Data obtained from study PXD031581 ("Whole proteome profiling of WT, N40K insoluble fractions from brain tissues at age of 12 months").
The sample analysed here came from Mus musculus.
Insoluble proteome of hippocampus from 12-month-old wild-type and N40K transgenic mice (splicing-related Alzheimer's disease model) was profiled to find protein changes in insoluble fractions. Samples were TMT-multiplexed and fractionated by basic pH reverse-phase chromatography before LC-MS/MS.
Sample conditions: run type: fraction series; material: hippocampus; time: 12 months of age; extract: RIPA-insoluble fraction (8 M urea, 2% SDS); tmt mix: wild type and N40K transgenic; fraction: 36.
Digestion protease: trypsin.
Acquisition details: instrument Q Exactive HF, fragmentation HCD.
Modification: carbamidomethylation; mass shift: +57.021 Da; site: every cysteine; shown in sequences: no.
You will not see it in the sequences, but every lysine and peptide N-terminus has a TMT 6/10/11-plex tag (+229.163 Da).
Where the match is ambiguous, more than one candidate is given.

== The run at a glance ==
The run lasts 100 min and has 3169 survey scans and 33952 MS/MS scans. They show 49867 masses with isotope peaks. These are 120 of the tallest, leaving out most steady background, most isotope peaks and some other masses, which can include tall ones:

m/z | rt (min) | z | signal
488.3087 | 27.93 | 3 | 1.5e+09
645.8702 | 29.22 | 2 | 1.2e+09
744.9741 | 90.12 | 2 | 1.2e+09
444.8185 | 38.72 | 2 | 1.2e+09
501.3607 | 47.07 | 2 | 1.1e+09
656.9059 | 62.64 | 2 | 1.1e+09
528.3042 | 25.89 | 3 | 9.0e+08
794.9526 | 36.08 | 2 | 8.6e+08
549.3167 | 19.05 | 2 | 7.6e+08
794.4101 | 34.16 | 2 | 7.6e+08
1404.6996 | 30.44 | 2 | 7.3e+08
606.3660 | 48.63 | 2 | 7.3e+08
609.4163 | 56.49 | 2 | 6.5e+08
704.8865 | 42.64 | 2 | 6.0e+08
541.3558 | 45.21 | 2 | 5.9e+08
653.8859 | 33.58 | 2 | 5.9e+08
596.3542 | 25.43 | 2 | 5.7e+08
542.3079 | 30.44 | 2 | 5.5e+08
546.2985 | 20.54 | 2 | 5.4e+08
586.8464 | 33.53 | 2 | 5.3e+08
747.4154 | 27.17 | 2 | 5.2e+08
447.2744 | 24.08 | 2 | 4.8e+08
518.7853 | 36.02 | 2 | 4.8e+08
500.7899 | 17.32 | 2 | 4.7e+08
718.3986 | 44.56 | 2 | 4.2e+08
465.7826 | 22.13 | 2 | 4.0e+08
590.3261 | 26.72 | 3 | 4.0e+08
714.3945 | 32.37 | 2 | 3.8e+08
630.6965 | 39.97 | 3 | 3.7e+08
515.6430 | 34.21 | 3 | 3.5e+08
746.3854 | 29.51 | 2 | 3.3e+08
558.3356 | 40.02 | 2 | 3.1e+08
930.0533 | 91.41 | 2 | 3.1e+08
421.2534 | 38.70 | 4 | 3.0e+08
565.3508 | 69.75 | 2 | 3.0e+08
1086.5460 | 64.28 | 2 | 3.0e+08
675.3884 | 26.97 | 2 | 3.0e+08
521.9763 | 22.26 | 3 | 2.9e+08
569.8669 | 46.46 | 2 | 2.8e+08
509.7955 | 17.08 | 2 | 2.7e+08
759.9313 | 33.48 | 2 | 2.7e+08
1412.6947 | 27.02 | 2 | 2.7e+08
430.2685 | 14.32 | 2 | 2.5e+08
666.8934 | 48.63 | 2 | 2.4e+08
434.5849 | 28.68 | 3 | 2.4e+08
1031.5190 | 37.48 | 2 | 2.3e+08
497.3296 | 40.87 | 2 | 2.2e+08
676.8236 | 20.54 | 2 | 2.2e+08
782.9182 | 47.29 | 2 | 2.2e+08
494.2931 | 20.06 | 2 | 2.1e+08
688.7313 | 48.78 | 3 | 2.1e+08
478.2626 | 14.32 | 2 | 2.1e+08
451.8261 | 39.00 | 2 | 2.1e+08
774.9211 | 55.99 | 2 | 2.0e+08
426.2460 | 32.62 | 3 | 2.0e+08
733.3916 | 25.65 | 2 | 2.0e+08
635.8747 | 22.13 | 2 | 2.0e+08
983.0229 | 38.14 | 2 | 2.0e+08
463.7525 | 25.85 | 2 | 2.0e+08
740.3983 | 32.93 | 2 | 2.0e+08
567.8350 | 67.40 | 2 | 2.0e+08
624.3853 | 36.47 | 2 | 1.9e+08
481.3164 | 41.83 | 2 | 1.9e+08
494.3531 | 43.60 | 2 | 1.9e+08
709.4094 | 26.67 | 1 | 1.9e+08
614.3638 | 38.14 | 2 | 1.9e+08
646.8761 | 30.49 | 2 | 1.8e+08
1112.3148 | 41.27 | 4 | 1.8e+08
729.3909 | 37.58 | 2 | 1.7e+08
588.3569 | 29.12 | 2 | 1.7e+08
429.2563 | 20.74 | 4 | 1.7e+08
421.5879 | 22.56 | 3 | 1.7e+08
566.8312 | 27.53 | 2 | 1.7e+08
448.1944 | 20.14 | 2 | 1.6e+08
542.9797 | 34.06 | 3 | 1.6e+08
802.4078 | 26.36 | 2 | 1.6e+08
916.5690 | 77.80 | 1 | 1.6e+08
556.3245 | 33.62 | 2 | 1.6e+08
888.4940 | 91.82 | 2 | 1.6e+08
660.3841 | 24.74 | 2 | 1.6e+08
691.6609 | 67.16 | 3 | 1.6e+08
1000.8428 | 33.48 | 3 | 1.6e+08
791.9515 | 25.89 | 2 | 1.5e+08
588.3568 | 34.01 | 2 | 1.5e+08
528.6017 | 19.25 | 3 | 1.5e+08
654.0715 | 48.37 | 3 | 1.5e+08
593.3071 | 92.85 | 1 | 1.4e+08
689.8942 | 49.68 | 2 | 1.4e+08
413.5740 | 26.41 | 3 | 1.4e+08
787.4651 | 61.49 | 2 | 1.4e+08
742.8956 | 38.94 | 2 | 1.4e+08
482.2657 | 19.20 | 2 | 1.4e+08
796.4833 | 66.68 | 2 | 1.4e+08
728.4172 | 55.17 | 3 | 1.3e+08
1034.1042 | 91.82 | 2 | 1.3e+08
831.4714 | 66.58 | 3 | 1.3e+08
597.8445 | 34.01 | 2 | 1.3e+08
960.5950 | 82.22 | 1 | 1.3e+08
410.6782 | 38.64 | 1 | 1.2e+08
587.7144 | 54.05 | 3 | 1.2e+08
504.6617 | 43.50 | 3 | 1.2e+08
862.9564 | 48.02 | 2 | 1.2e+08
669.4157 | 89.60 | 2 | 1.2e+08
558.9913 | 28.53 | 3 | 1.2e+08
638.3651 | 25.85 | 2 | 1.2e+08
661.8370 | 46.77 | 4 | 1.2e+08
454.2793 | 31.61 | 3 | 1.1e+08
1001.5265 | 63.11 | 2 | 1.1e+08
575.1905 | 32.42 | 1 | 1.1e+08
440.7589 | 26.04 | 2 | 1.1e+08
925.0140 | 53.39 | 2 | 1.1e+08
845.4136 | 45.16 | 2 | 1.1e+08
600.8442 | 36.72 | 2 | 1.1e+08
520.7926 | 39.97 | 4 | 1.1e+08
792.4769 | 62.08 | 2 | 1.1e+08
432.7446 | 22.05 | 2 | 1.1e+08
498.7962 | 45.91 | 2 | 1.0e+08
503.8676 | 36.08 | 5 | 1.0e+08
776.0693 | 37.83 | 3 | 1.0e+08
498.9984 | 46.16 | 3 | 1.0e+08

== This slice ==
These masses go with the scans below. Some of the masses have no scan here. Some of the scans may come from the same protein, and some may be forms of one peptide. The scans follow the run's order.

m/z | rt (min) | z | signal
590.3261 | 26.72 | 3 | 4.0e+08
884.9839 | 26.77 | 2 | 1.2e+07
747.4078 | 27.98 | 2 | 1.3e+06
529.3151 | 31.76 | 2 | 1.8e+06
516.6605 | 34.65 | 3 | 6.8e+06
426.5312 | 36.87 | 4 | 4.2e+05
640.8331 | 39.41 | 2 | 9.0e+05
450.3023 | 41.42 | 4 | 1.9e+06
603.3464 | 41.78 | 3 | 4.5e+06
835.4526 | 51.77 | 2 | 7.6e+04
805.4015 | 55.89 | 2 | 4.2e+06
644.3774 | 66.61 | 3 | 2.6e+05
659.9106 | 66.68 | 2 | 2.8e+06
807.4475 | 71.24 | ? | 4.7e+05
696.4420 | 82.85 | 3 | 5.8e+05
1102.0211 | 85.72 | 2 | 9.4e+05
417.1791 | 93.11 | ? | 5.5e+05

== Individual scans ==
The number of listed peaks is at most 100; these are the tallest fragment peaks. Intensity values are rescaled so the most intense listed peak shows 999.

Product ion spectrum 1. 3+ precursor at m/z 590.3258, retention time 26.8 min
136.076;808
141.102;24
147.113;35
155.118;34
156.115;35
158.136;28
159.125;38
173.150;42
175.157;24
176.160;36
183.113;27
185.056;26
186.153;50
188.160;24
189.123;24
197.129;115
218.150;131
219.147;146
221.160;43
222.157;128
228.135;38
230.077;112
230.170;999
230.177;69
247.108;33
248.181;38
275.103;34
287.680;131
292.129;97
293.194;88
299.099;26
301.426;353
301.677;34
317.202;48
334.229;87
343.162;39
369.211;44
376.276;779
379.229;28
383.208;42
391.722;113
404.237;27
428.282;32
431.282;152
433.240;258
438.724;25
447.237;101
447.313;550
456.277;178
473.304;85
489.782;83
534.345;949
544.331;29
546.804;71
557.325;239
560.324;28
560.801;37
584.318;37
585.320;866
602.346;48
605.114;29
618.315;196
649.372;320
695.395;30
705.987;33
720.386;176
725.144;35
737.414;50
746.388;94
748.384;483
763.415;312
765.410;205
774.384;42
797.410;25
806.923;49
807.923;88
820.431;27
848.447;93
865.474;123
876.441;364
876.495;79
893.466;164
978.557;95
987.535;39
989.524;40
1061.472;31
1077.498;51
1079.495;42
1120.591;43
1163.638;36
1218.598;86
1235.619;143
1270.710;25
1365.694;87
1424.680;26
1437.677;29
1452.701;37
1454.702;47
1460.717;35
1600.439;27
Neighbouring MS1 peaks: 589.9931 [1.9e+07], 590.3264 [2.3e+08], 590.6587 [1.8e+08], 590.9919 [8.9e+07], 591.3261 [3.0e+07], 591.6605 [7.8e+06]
Explained peaks: y1 376.276, y2 447.313, y3 534.345, y4 649.372, y5 763.415, y6 876.495, y8++ 584.318, b1 317.202, b2 473.304, b3 602.346, b3++ 301.677, b4 765.410, b4++ 383.208, b5 893.466, b5++ 447.237, b7 1120.591, b7++ 560.801, b8 1235.619, b8++ 618.315, y5-NH3 746.388, y7-NH3 987.535, b2-NH3 456.277, b3-NH3 585.320, b4-NH3 748.384, b5-NH3 876.441, b5-NH3++ 438.724, b6-NH3 989.524, b8-NH3 1218.598, a4 737.414, a5 865.474, internal-LN 228.135, internal-ND 230.077, internal-YQ 292.129, internal-LND 343.162, Y immonium 136.076, intact tag 230.170
Possible peptides:
1) SREYQLNDSAK | almost certain, 99%
Source protein: Guanine nucleotide-binding protein G(o) subunit alpha (Gnao1, P18872)

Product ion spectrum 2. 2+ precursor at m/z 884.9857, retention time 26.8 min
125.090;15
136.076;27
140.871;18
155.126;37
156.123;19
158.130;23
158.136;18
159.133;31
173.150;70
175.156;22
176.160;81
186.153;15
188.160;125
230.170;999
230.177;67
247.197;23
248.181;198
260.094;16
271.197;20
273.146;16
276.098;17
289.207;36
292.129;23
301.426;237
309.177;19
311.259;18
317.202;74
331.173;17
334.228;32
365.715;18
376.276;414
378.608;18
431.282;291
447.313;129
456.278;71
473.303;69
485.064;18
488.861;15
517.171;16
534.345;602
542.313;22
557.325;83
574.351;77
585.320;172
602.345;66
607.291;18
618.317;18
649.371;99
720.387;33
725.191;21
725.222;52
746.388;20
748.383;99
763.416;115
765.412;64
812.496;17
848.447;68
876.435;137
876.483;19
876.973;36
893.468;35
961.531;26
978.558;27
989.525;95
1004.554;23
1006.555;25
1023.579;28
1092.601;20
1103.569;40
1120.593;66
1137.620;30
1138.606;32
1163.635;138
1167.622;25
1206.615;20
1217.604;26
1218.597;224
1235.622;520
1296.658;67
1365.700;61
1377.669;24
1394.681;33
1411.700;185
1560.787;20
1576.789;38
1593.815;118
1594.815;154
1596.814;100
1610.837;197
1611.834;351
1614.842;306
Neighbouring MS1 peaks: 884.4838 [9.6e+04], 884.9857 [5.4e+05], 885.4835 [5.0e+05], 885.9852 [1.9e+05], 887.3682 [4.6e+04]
Same neutral mass as scan 1, in a different charge state and at about the same time. Recurring here: scan 1's b7, b8, b8++, y1, y2, y3, y4 and y5.
Explained peaks: y1 376.276, y2 447.313, y3 534.345, y4 649.371, y5 763.416, y7 1004.554, y8 1167.622, y9 1296.658, b1 317.202, b2 473.303, b3 602.345, b4 765.412, b5 893.468, b6 1006.555, b7 1120.593, b8 1235.622, b8++ 618.317, y5-NH3 746.388, b2-NH3 456.278, b3-NH3 585.320, b4-NH3 748.383, b5-NH3 876.435, b6-NH3 989.525, b7-NH3 1103.569, b8-H2O 1217.604, b8-NH3 1218.597, a1 289.207, a3 574.351, a6 978.558, a7 1092.601, internal-YQ 292.129, Y immonium 136.076, intact tag 230.170
Possible peptides:
1) SREYQLNDSAK | almost certain, 99%
Source protein: Guanine nucleotide-binding protein G(o) subunit alpha (Gnao1, P18872)

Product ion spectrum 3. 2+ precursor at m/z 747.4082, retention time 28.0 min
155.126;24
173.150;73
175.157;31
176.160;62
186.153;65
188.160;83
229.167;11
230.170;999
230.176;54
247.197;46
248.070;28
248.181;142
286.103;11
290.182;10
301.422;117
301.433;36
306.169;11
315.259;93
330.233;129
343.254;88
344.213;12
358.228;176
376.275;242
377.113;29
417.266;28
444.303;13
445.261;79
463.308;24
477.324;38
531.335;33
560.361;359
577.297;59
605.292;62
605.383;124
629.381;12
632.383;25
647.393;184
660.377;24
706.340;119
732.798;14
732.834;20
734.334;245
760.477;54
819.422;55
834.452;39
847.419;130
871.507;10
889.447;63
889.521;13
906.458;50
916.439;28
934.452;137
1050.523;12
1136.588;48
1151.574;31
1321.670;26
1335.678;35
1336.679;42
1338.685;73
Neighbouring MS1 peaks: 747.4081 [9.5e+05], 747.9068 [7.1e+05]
Explained peaks: y1 376.275, y2 463.308, y3 560.361, y4 647.393, y5 760.477, y6 889.521, y8 1136.588, b1 358.228, b2 445.261, b3 605.292, b4 734.334, b5 847.419, b6 934.452, y4-H2O 629.381, y6-H2O 871.507, b6-H2O 916.439, a1 330.233, a2 417.266, a3 577.297, a4 706.340, a5 819.422, a6 906.458, internal-SC 248.070, internal-SCE 377.113, intact tag 230.170
Possible peptides:
1) QSCELSPSK | almost certain, 99%
Source protein: Ras GTPase-activating protein 1 (Rasa1, E9PYG6)
Probable second peptide in the scan: ITSEGGDGATK [z=2] - b2 444.303, y2 477.324, b3 531.335, y4 605.383, b4 660.377, y7 834.452, b7 889.447, y9 1050.523, y10 1151.574

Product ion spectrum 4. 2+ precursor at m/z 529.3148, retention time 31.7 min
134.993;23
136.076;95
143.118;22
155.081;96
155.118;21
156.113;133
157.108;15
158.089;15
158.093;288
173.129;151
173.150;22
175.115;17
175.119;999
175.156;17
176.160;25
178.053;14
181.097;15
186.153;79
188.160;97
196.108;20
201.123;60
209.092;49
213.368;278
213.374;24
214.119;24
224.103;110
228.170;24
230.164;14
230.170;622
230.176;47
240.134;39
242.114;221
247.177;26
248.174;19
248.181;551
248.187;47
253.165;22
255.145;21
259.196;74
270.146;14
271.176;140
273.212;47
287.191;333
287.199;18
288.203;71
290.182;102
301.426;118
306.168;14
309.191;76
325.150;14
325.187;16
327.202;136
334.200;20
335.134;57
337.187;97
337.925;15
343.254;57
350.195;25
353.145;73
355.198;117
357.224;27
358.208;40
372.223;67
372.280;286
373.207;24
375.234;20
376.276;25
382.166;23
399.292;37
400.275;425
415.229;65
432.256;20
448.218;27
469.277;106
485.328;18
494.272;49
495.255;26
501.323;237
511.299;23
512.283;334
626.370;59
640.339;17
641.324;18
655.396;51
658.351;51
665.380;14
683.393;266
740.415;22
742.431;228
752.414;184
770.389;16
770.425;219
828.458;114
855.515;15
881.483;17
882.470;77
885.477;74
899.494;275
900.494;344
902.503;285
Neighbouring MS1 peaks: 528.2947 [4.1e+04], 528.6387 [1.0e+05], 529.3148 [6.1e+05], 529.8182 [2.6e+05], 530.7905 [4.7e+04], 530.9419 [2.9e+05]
Explained peaks: y1 175.119, y2 288.203, y3 375.234, y4 432.256, y6 658.351, b1 287.191, b2 400.275, b4 626.370, b5 683.393, b6 770.425, y1-H2O 157.108, y1-NH3 158.093, y2-NH3 271.176, y3-H2O 357.224, y3-NH3 358.208, y4-NH3 415.229, y5-NH3 512.283, y6-H2O 640.339, y6-NH3 641.324, b5-H2O 665.380, b6-H2O 752.414, a1 259.196, a2 372.280, a3 501.323, a5 655.396, a6 742.431, internal-PG 155.081, internal-SL-CO 173.129, internal-SL 201.123, internal-PGS-H2O 224.103, internal-PGS 242.114, internal-PGSL 355.198, intact tag 230.170
Possible peptides:
1) GIEPGSLR | almost certain, 99%
Source protein: Ras GTPase-activating protein 1 (Rasa1, E9PYG6)

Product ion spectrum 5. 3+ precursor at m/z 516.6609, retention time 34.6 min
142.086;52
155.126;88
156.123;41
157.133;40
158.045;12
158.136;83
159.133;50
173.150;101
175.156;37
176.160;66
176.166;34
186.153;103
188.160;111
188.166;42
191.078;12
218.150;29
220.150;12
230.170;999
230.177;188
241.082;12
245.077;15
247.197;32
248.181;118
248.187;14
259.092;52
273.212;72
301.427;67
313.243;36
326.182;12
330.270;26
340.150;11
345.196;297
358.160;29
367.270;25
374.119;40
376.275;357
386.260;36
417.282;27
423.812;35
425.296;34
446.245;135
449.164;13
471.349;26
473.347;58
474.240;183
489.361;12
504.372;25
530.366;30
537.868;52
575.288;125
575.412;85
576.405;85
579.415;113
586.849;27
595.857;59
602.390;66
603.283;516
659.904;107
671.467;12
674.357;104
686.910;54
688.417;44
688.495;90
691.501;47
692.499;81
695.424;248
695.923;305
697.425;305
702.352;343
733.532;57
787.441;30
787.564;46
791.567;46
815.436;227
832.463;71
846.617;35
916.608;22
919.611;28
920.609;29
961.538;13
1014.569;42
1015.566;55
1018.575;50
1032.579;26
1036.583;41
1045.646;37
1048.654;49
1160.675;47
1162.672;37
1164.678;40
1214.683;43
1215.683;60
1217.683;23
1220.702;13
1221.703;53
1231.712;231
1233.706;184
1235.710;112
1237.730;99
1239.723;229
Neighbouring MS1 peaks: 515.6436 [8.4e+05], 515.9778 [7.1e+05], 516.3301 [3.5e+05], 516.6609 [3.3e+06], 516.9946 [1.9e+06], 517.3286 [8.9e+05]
Explained peaks: y1 376.275, y2 733.532, y2++ 367.270, y3 846.617, y3++ 423.812, y4++ 473.347, y5++ 537.868, y6++ 602.390, b1 345.196, b2 474.240, b3 603.283, b4 702.352, b5 815.436, b6++ 586.849, a2 446.245, a3 575.288, a4 674.357, a5 787.441, internal-EEV-H2O 340.150, internal-EEV 358.160, intact tag 230.170
Possible peptides:
1) DEEVLKK | almost certain, 99%
Source protein: Spliceosome RNA helicase Ddx39b (Ddx39b, Q9Z1N5)

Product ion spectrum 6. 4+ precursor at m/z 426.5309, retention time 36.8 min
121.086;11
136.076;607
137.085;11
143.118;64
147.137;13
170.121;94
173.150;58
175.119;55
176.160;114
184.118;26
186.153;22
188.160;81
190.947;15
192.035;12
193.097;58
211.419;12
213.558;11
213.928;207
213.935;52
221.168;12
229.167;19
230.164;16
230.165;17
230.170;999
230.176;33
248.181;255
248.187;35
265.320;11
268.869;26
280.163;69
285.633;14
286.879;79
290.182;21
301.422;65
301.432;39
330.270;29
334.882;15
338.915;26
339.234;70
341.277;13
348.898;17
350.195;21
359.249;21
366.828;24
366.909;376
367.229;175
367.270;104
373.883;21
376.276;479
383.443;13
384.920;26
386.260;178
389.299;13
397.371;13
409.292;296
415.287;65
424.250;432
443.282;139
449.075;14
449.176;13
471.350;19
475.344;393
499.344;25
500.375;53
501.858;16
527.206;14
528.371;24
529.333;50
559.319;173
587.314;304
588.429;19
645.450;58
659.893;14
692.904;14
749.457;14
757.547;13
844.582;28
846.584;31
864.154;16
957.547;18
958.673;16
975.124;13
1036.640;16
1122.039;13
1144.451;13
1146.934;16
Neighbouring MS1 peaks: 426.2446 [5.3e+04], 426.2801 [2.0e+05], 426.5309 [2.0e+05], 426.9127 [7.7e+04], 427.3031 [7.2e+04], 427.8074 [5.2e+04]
Explained peaks: y1 376.276, y2 475.344, y3 588.429, y4 645.450, y5++ 501.858, b1 367.229, b1++ 184.118, b2 424.250, b3 587.314, b5++ 529.333, y1-NH3 359.249, a1 339.234, a3 559.319, internal-IKG 528.371, Y immonium 136.076, intact tag 230.170
Possible peptides:
1) HGYIKGIVK isolated at M+1 | almost certain, 99%
Source protein: Large ribosomal subunit protein uL2 (Rpl8, P62918)

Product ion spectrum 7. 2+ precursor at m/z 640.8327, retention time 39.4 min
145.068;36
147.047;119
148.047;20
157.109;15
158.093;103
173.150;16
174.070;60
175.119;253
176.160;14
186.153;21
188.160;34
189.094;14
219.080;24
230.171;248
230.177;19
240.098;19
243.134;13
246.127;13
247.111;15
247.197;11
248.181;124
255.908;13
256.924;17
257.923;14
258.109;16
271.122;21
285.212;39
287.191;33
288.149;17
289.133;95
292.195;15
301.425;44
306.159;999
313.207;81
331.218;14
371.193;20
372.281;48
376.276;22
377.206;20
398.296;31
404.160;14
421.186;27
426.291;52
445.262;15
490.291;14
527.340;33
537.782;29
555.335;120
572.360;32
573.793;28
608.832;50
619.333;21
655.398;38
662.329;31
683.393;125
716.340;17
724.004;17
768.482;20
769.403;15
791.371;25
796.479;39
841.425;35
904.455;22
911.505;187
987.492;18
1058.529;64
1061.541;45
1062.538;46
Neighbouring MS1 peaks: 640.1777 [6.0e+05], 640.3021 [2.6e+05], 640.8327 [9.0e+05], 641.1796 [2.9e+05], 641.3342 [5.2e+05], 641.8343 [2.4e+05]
Explained peaks: y1 175.119, y2 306.159, y3 421.186, y5 662.329, y6 791.371, y7 904.455, b1 377.206, b2 490.291, b3 619.333, y1-H2O 157.109, y1-NH3 158.093, y2-H2O 288.149, y2-NH3 289.133, y3-NH3 404.160, b2-CH4SO 426.291, b3-CH4SO 555.335, b4-CH4SO 683.393, b5-CH4SO 796.479, b6-CH4SO 911.505, parent-CH4SO++ 608.832, internal-EQ-H2O 240.098, internal-LE 243.134, internal-EQ 258.109, internal-LEQ 371.193, intact tag 230.171
Possible peptides:
1) M[Oxidation]LEQLDMR | almost certain, 99%
Source protein: Spliceosome RNA helicase Ddx39b (Ddx39b, Q9Z1N5) (or a close relative)

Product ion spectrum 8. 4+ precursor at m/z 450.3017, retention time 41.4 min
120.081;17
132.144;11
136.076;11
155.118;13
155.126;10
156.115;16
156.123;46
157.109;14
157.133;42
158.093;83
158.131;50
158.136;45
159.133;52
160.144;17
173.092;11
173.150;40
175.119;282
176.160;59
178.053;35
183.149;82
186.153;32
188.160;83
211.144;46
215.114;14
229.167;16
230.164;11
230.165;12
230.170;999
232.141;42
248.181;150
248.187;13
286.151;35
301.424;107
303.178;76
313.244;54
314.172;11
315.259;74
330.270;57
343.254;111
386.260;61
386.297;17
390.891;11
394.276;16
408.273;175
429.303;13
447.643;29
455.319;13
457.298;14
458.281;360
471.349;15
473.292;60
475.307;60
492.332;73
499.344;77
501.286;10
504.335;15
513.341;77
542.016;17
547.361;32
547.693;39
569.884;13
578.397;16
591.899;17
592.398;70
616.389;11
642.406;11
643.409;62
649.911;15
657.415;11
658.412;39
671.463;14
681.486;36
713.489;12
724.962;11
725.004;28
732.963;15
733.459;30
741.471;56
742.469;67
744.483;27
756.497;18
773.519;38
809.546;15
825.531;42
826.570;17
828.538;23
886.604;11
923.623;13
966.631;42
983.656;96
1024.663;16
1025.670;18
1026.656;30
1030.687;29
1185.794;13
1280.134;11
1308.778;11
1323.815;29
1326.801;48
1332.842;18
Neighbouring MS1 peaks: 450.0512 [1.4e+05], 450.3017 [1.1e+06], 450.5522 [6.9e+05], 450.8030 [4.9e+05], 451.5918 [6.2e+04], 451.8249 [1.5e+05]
Explained peaks: y1 175.119, y2 232.141, y3 303.178, y5 773.519, y6 886.604, y7 983.656, y7++ 492.332, y8+++ 447.643, b1 343.254, b2 458.281, b3++ 408.273, b5 1025.670, b5++ 513.341, b6++ 569.884, b7+++ 499.344, y1-H2O 157.109, y1-NH3 158.093, y2-NH3 215.114, y3-NH3 286.151, y4-NH3 643.409, y5-NH3 756.497, y7-NH3 966.631, b5-H2O++ 504.335, a1 315.259, internal-KPIL 681.486, internal-PILKAG 809.546, intact tag 230.170
Possible peptides:
1) IDKPILKAGR | almost certain, 99%
Source protein: Large ribosomal subunit protein uL2 (Rpl8, P62918)

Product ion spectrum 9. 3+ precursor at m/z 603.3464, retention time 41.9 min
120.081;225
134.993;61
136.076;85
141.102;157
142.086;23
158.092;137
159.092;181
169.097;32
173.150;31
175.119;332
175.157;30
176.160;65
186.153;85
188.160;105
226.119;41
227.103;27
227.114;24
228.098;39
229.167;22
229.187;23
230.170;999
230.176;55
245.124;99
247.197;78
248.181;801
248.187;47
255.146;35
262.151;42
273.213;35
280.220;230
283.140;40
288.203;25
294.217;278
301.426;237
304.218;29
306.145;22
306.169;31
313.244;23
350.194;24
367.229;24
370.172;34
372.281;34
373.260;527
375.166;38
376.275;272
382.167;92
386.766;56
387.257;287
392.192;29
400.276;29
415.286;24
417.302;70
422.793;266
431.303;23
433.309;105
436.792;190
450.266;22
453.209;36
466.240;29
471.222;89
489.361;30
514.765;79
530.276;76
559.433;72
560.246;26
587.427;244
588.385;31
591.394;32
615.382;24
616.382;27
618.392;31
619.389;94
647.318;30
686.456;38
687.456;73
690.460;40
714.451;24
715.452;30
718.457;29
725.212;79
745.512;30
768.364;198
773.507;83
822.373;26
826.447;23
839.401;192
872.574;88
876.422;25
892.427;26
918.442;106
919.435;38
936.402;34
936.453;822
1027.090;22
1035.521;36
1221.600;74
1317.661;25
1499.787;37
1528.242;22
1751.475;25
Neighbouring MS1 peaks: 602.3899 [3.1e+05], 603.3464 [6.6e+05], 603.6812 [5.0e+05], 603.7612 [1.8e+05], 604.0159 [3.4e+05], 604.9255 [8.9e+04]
Explained peaks: y1 175.119, y2 262.151, y4 466.240, y8 768.364, y9 839.401, y10 936.453, y11 1035.521, y12 1221.600, b1 587.427, b1++ 294.217, b2 773.507, b2++ 387.257, b3 872.574, b3++ 436.792, y1-NH3 158.092, y2-NH3 245.124, y3-NH3 392.192, y9-NH3 822.373, y10-H2O 918.442, y10-NH3 919.435, a1 559.433, a2 745.512, internal-PAG 226.119, internal-PAGG 283.140, internal-TGF 306.145, internal-PAGGS 370.172, internal-PAGGST 471.222, F immonium 120.081, W immonium 159.092, intact tag 230.170
Possible peptides:
1) KWVPAGGSTGFSR | almost certain, 99%
Source protein: Protein enabled homolog (Enah, Q03173)

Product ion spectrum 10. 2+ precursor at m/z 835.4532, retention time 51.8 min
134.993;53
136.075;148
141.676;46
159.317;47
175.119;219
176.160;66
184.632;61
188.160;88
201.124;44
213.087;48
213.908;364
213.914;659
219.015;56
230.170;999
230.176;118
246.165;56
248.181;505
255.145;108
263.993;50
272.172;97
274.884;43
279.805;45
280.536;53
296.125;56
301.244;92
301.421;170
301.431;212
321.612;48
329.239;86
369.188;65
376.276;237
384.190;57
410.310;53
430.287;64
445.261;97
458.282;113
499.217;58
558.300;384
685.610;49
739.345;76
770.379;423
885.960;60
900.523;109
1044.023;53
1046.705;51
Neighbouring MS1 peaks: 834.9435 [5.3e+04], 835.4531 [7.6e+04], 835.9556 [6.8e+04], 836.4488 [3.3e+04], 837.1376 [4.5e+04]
Explained peaks: y1 175.119, y2 272.172, y5 558.300, y7 770.379, b1 329.239, b2 458.282, b6 900.523, y2-NH3 255.145, y3-NH3 369.188, a1 301.244, a2 430.287, internal-TANP 384.190, internal-PDTAN 499.217, intact tag 230.170
Possible peptides:
1) VELTLDPDTANPR | almost certain, 99%
Source protein: E3 ubiquitin-protein ligase TRIM7 (Trim7, Q923T7)

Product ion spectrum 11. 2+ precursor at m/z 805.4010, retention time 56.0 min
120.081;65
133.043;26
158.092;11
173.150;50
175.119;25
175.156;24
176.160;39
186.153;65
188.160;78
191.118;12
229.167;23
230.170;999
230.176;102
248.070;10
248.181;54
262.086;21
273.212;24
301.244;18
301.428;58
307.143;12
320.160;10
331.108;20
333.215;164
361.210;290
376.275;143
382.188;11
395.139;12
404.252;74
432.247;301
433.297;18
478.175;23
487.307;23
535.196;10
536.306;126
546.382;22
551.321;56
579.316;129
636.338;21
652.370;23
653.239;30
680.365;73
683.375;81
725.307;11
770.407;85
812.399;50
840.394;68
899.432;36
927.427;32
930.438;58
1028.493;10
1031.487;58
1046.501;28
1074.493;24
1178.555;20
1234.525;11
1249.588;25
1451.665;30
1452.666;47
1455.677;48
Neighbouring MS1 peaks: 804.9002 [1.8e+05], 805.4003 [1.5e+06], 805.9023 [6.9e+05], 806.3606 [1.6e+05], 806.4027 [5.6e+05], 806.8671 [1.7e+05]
Explained peaks: y1 376.275, y2 536.306, y3 683.375, y4 770.407, y5 930.438, y6 1031.487, y7 1178.555, y8 1249.588, b1 361.210, b2 432.247, b3 579.316, b4 680.365, b5 840.394, b6 927.427, b7 1074.493, b8 1234.525, a1 333.215, a2 404.252, a3 551.321, a4 652.370, a5 812.399, a6 899.432, a7 1046.501, internal-CS 248.070, internal-TC 262.086, internal-AFT 320.160, internal-CSF 395.139, F immonium 120.081, C(cam) immonium 133.043, intact tag 230.170
Possible peptides:
1) MAFTCSFCK | almost certain, 99%
Source protein: DBIRD complex subunit ZNF326 (Znf326, O88291)

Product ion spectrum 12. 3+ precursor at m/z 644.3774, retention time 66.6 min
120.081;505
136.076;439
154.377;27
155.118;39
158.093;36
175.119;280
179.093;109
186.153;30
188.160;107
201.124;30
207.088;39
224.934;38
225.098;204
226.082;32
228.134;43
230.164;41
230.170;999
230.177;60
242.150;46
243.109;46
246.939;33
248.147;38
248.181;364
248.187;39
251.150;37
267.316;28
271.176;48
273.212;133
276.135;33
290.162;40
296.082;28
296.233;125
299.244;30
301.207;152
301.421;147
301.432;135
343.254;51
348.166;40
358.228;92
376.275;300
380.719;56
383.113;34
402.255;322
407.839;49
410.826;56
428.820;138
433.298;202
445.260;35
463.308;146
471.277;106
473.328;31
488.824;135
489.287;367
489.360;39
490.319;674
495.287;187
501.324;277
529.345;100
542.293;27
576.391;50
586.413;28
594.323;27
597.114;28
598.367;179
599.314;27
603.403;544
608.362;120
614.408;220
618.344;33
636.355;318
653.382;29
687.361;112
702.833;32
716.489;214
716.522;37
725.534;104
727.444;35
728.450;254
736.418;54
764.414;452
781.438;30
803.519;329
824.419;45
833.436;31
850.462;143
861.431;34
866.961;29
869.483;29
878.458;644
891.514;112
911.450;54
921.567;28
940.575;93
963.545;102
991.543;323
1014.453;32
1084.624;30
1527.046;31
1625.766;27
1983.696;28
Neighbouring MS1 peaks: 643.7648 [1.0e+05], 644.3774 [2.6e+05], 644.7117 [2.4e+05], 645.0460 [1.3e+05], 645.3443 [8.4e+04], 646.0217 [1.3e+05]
Explained peaks: y1 376.275, y2 433.298, y3 490.319, y4 603.403, y5 716.489, y6 803.519, y7 940.575, b1 301.207, b2 402.255, b3 489.287, b4 636.355, b5 764.414, b6 878.458, b7 991.543, b3-H2O 471.277, b4-H2O 618.344, b6-NH3 861.431, b9-H2O++ 599.314, a1 273.212, a4 608.362, a5 736.418, a6 850.462, a7 963.545, internal-SL 201.124, internal-HS-H2O 207.088, internal-HS 225.098, internal-NL 228.134, internal-QN 243.109, internal-LH 251.150, internal-FQ 276.135, F immonium 120.081, intact tag 230.170
Possible peptides:
1) ATSFQNLHSLLGGK | almost certain, 99%
Source protein: cDNA sequence BC034090 (BC034090, A0A087WP46)

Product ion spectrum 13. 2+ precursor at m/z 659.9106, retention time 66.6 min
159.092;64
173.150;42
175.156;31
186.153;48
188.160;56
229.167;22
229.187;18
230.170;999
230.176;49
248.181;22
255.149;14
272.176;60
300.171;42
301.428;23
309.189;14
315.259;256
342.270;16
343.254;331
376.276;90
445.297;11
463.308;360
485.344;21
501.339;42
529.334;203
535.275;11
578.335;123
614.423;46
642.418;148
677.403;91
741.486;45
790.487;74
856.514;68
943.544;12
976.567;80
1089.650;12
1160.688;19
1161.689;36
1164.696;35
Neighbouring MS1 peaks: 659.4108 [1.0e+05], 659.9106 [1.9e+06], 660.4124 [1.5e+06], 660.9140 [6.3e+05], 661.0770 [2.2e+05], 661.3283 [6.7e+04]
Explained peaks: y1 376.276, y2 463.308, y3 578.335, y4 677.403, y5 790.487, y6 976.567, b1 343.254, b2 529.334, b3 642.418, b4 741.486, b5 856.514, b6 943.544, y2-H2O 445.297, a1 315.259, a2 501.339, a3 614.423, internal-WL-CO 272.176, internal-WL 300.171, W immonium 159.092, intact tag 230.170
Possible peptides:
1) IWLVDSK | almost certain, 99%
Source protein: NADP-dependent malic enzyme (Me1, P06801)

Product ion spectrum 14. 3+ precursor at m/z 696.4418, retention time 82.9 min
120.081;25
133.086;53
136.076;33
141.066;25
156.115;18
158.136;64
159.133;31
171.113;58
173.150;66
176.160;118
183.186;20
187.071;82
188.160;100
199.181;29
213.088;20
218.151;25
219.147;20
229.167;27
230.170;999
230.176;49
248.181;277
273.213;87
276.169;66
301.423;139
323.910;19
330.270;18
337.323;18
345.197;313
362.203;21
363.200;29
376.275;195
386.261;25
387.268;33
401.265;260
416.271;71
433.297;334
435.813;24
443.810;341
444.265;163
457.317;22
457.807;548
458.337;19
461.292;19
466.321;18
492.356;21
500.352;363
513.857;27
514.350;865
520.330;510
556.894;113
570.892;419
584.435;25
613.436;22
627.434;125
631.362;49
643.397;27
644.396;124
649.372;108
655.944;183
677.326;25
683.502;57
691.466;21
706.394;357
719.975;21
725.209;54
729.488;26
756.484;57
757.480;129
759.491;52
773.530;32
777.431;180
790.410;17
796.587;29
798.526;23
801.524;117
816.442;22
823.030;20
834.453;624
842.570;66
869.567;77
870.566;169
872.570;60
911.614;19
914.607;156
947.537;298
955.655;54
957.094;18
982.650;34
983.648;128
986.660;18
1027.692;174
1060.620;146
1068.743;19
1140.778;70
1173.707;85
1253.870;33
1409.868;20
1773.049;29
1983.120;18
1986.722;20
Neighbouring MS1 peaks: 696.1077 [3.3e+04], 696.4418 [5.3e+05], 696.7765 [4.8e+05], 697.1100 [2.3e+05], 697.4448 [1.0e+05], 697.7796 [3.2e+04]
Explained peaks: y1 376.275, y2 433.297, y3 520.330, y4 649.372, y5 706.394, y6 777.431, y7 834.453, y8 947.537, y9 1060.620, y10 1173.707, b1 345.197, b2 444.265, b3 801.524, b3++ 401.265, b4 914.607, b4++ 457.807, b5 1027.692, b5++ 514.350, b6 1140.778, b6++ 570.892, b7 1253.870, b7++ 627.434, b8++ 655.944, b9++ 691.466, b10++ 719.975, y4-H2O 631.362, y7-H2O 816.442, a2 416.271, a3 773.530, internal-LG 171.113, internal-GE 187.071, internal-KLL 584.435, internal-VKLL 683.502, intact tag 230.170
Possible peptides:
1) DVKLLLLGAGESGK | almost certain, 99%
Source protein: Guanine nucleotide-binding protein G(o) subunit alpha (Gnao1, P18872)

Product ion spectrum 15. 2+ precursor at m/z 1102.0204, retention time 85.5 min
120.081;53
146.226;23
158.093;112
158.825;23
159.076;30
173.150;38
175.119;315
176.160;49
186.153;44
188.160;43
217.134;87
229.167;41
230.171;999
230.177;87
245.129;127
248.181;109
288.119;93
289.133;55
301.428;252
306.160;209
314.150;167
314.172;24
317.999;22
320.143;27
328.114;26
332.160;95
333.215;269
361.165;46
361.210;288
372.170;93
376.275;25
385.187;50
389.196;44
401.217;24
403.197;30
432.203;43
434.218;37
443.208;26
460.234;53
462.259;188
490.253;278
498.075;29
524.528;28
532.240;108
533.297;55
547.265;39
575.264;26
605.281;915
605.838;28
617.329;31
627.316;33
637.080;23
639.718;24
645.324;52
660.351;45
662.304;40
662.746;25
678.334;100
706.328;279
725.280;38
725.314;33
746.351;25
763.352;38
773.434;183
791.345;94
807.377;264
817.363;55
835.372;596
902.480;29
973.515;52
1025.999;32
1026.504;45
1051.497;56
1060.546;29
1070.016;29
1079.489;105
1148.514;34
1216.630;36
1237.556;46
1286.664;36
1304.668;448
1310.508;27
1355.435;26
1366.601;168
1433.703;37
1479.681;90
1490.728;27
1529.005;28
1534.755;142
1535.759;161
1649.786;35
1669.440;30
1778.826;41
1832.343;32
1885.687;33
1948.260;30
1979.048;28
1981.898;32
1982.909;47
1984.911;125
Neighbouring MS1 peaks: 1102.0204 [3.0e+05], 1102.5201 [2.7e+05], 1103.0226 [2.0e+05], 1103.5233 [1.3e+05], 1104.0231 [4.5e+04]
Explained peaks: y1 175.119, y2 306.160, b1 361.210, b2 490.253, b3 605.281, b4 706.328, b5 835.372, b7 1079.489, b9 1237.556, b10 1366.601, b11 1479.681, y1-NH3 158.093, y2-NH3 289.133, y3-CH4SO 389.196, y4-CH4SO 460.234, y5-CH4SO 547.265, y6-CH4SO 660.351, y7-CH4SO 773.434, y8-CH4SO 902.480, y9-CH4SO 973.515, y10-CH4SO 1060.546, y12-CH4SO 1304.668, y13-CH4SO 1433.703, y14-CH4SO 1534.755, y15-CH4SO 1649.786, y16-CH4SO 1778.826, b5-H2O 817.363, b8-H2O 1148.514, a1 333.215, a2 462.259, a4 678.334, a5 807.377, a7 1051.497, parent-CH4SO++ 1070.016, internal-SA 159.076, internal-PF-CO 217.134, internal-PF 245.129, internal-SAE 288.119, internal-PFS-H2O 314.150, internal-AEL 314.172, internal-PFS 332.160, internal-PFSA 403.197, internal-PFSAE 532.240, internal-PFSAEL 645.324, F immonium 120.081, intact tag 230.171, y14-CH4SO iso1 1535.759
Possible peptides:
1) MEDTEPFSAELLSAM[Oxidation]MR | almost certain, 98%
Source protein: Guanine nucleotide-binding protein G(o) subunit alpha (Gnao1, P18872)

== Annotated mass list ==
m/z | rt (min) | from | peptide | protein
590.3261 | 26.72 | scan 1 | SREYQLNDSAK | Gnao1
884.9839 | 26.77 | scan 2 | SREYQLNDSAK | Gnao1
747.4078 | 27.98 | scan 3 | QSCELSPSK | Rasa1
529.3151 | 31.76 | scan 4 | GIEPGSLR | Rasa1
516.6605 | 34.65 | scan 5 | DEEVLKK | Ddx39b
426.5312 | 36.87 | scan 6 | HGYIKGIVK isolated at M+1 | Rpl8
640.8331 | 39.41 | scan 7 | M[Oxidation]LEQLDMR | Ddx39b (or a close relative)
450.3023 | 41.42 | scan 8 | IDKPILKAGR | Rpl8
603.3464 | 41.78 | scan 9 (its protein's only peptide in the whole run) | KWVPAGGSTGFSR | Enah (rests on one peptide)
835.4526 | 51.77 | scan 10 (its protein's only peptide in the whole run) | VELTLDPDTANPR | Trim7 (rests on one peptide)
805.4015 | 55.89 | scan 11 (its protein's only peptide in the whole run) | MAFTCSFCK | Znf326 (rests on one peptide)
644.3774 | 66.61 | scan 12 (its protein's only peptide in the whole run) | ATSFQNLHSLLGGK | cDNA sequence BC034090 (A0A087WP46) (rests on one peptide)
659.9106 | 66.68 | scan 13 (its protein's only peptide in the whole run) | IWLVDSK | Me1 (rests on one peptide)
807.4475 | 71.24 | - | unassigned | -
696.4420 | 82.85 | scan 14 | DVKLLLLGAGESGK | Gnao1
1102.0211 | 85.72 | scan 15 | MEDTEPFSAELLSAM[Oxidation]MR | Gnao1
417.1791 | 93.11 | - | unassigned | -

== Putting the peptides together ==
- Scans 1, 2, 14 and 15: 3 peptides of Guanine nucleotide-binding protein G(o) subunit alpha (Gnao1, P18872). These scans cover residues 33-46, 114-130 and 144-154 of its 354 residues.
- Scans 3 and 4: 2 peptides of Ras GTPase-activating protein 1 (Rasa1, E9PYG6). These scans cover residues 691-698 and 817-825 of its 1038 residues.
- Scans 5 and 7: 2 peptides of Spliceosome RNA helicase Ddx39b (Ddx39b, Q9Z1N5). These scans cover residues 157-163 and 201-208 of its 428 residues. 1 of the peptides could also come from a close relative.
- Scans 6 and 8: 2 peptides of Large ribosomal subunit protein uL2 (Rpl8, P62918). These scans cover residues 38-46 and 175-184 of its 257 residues.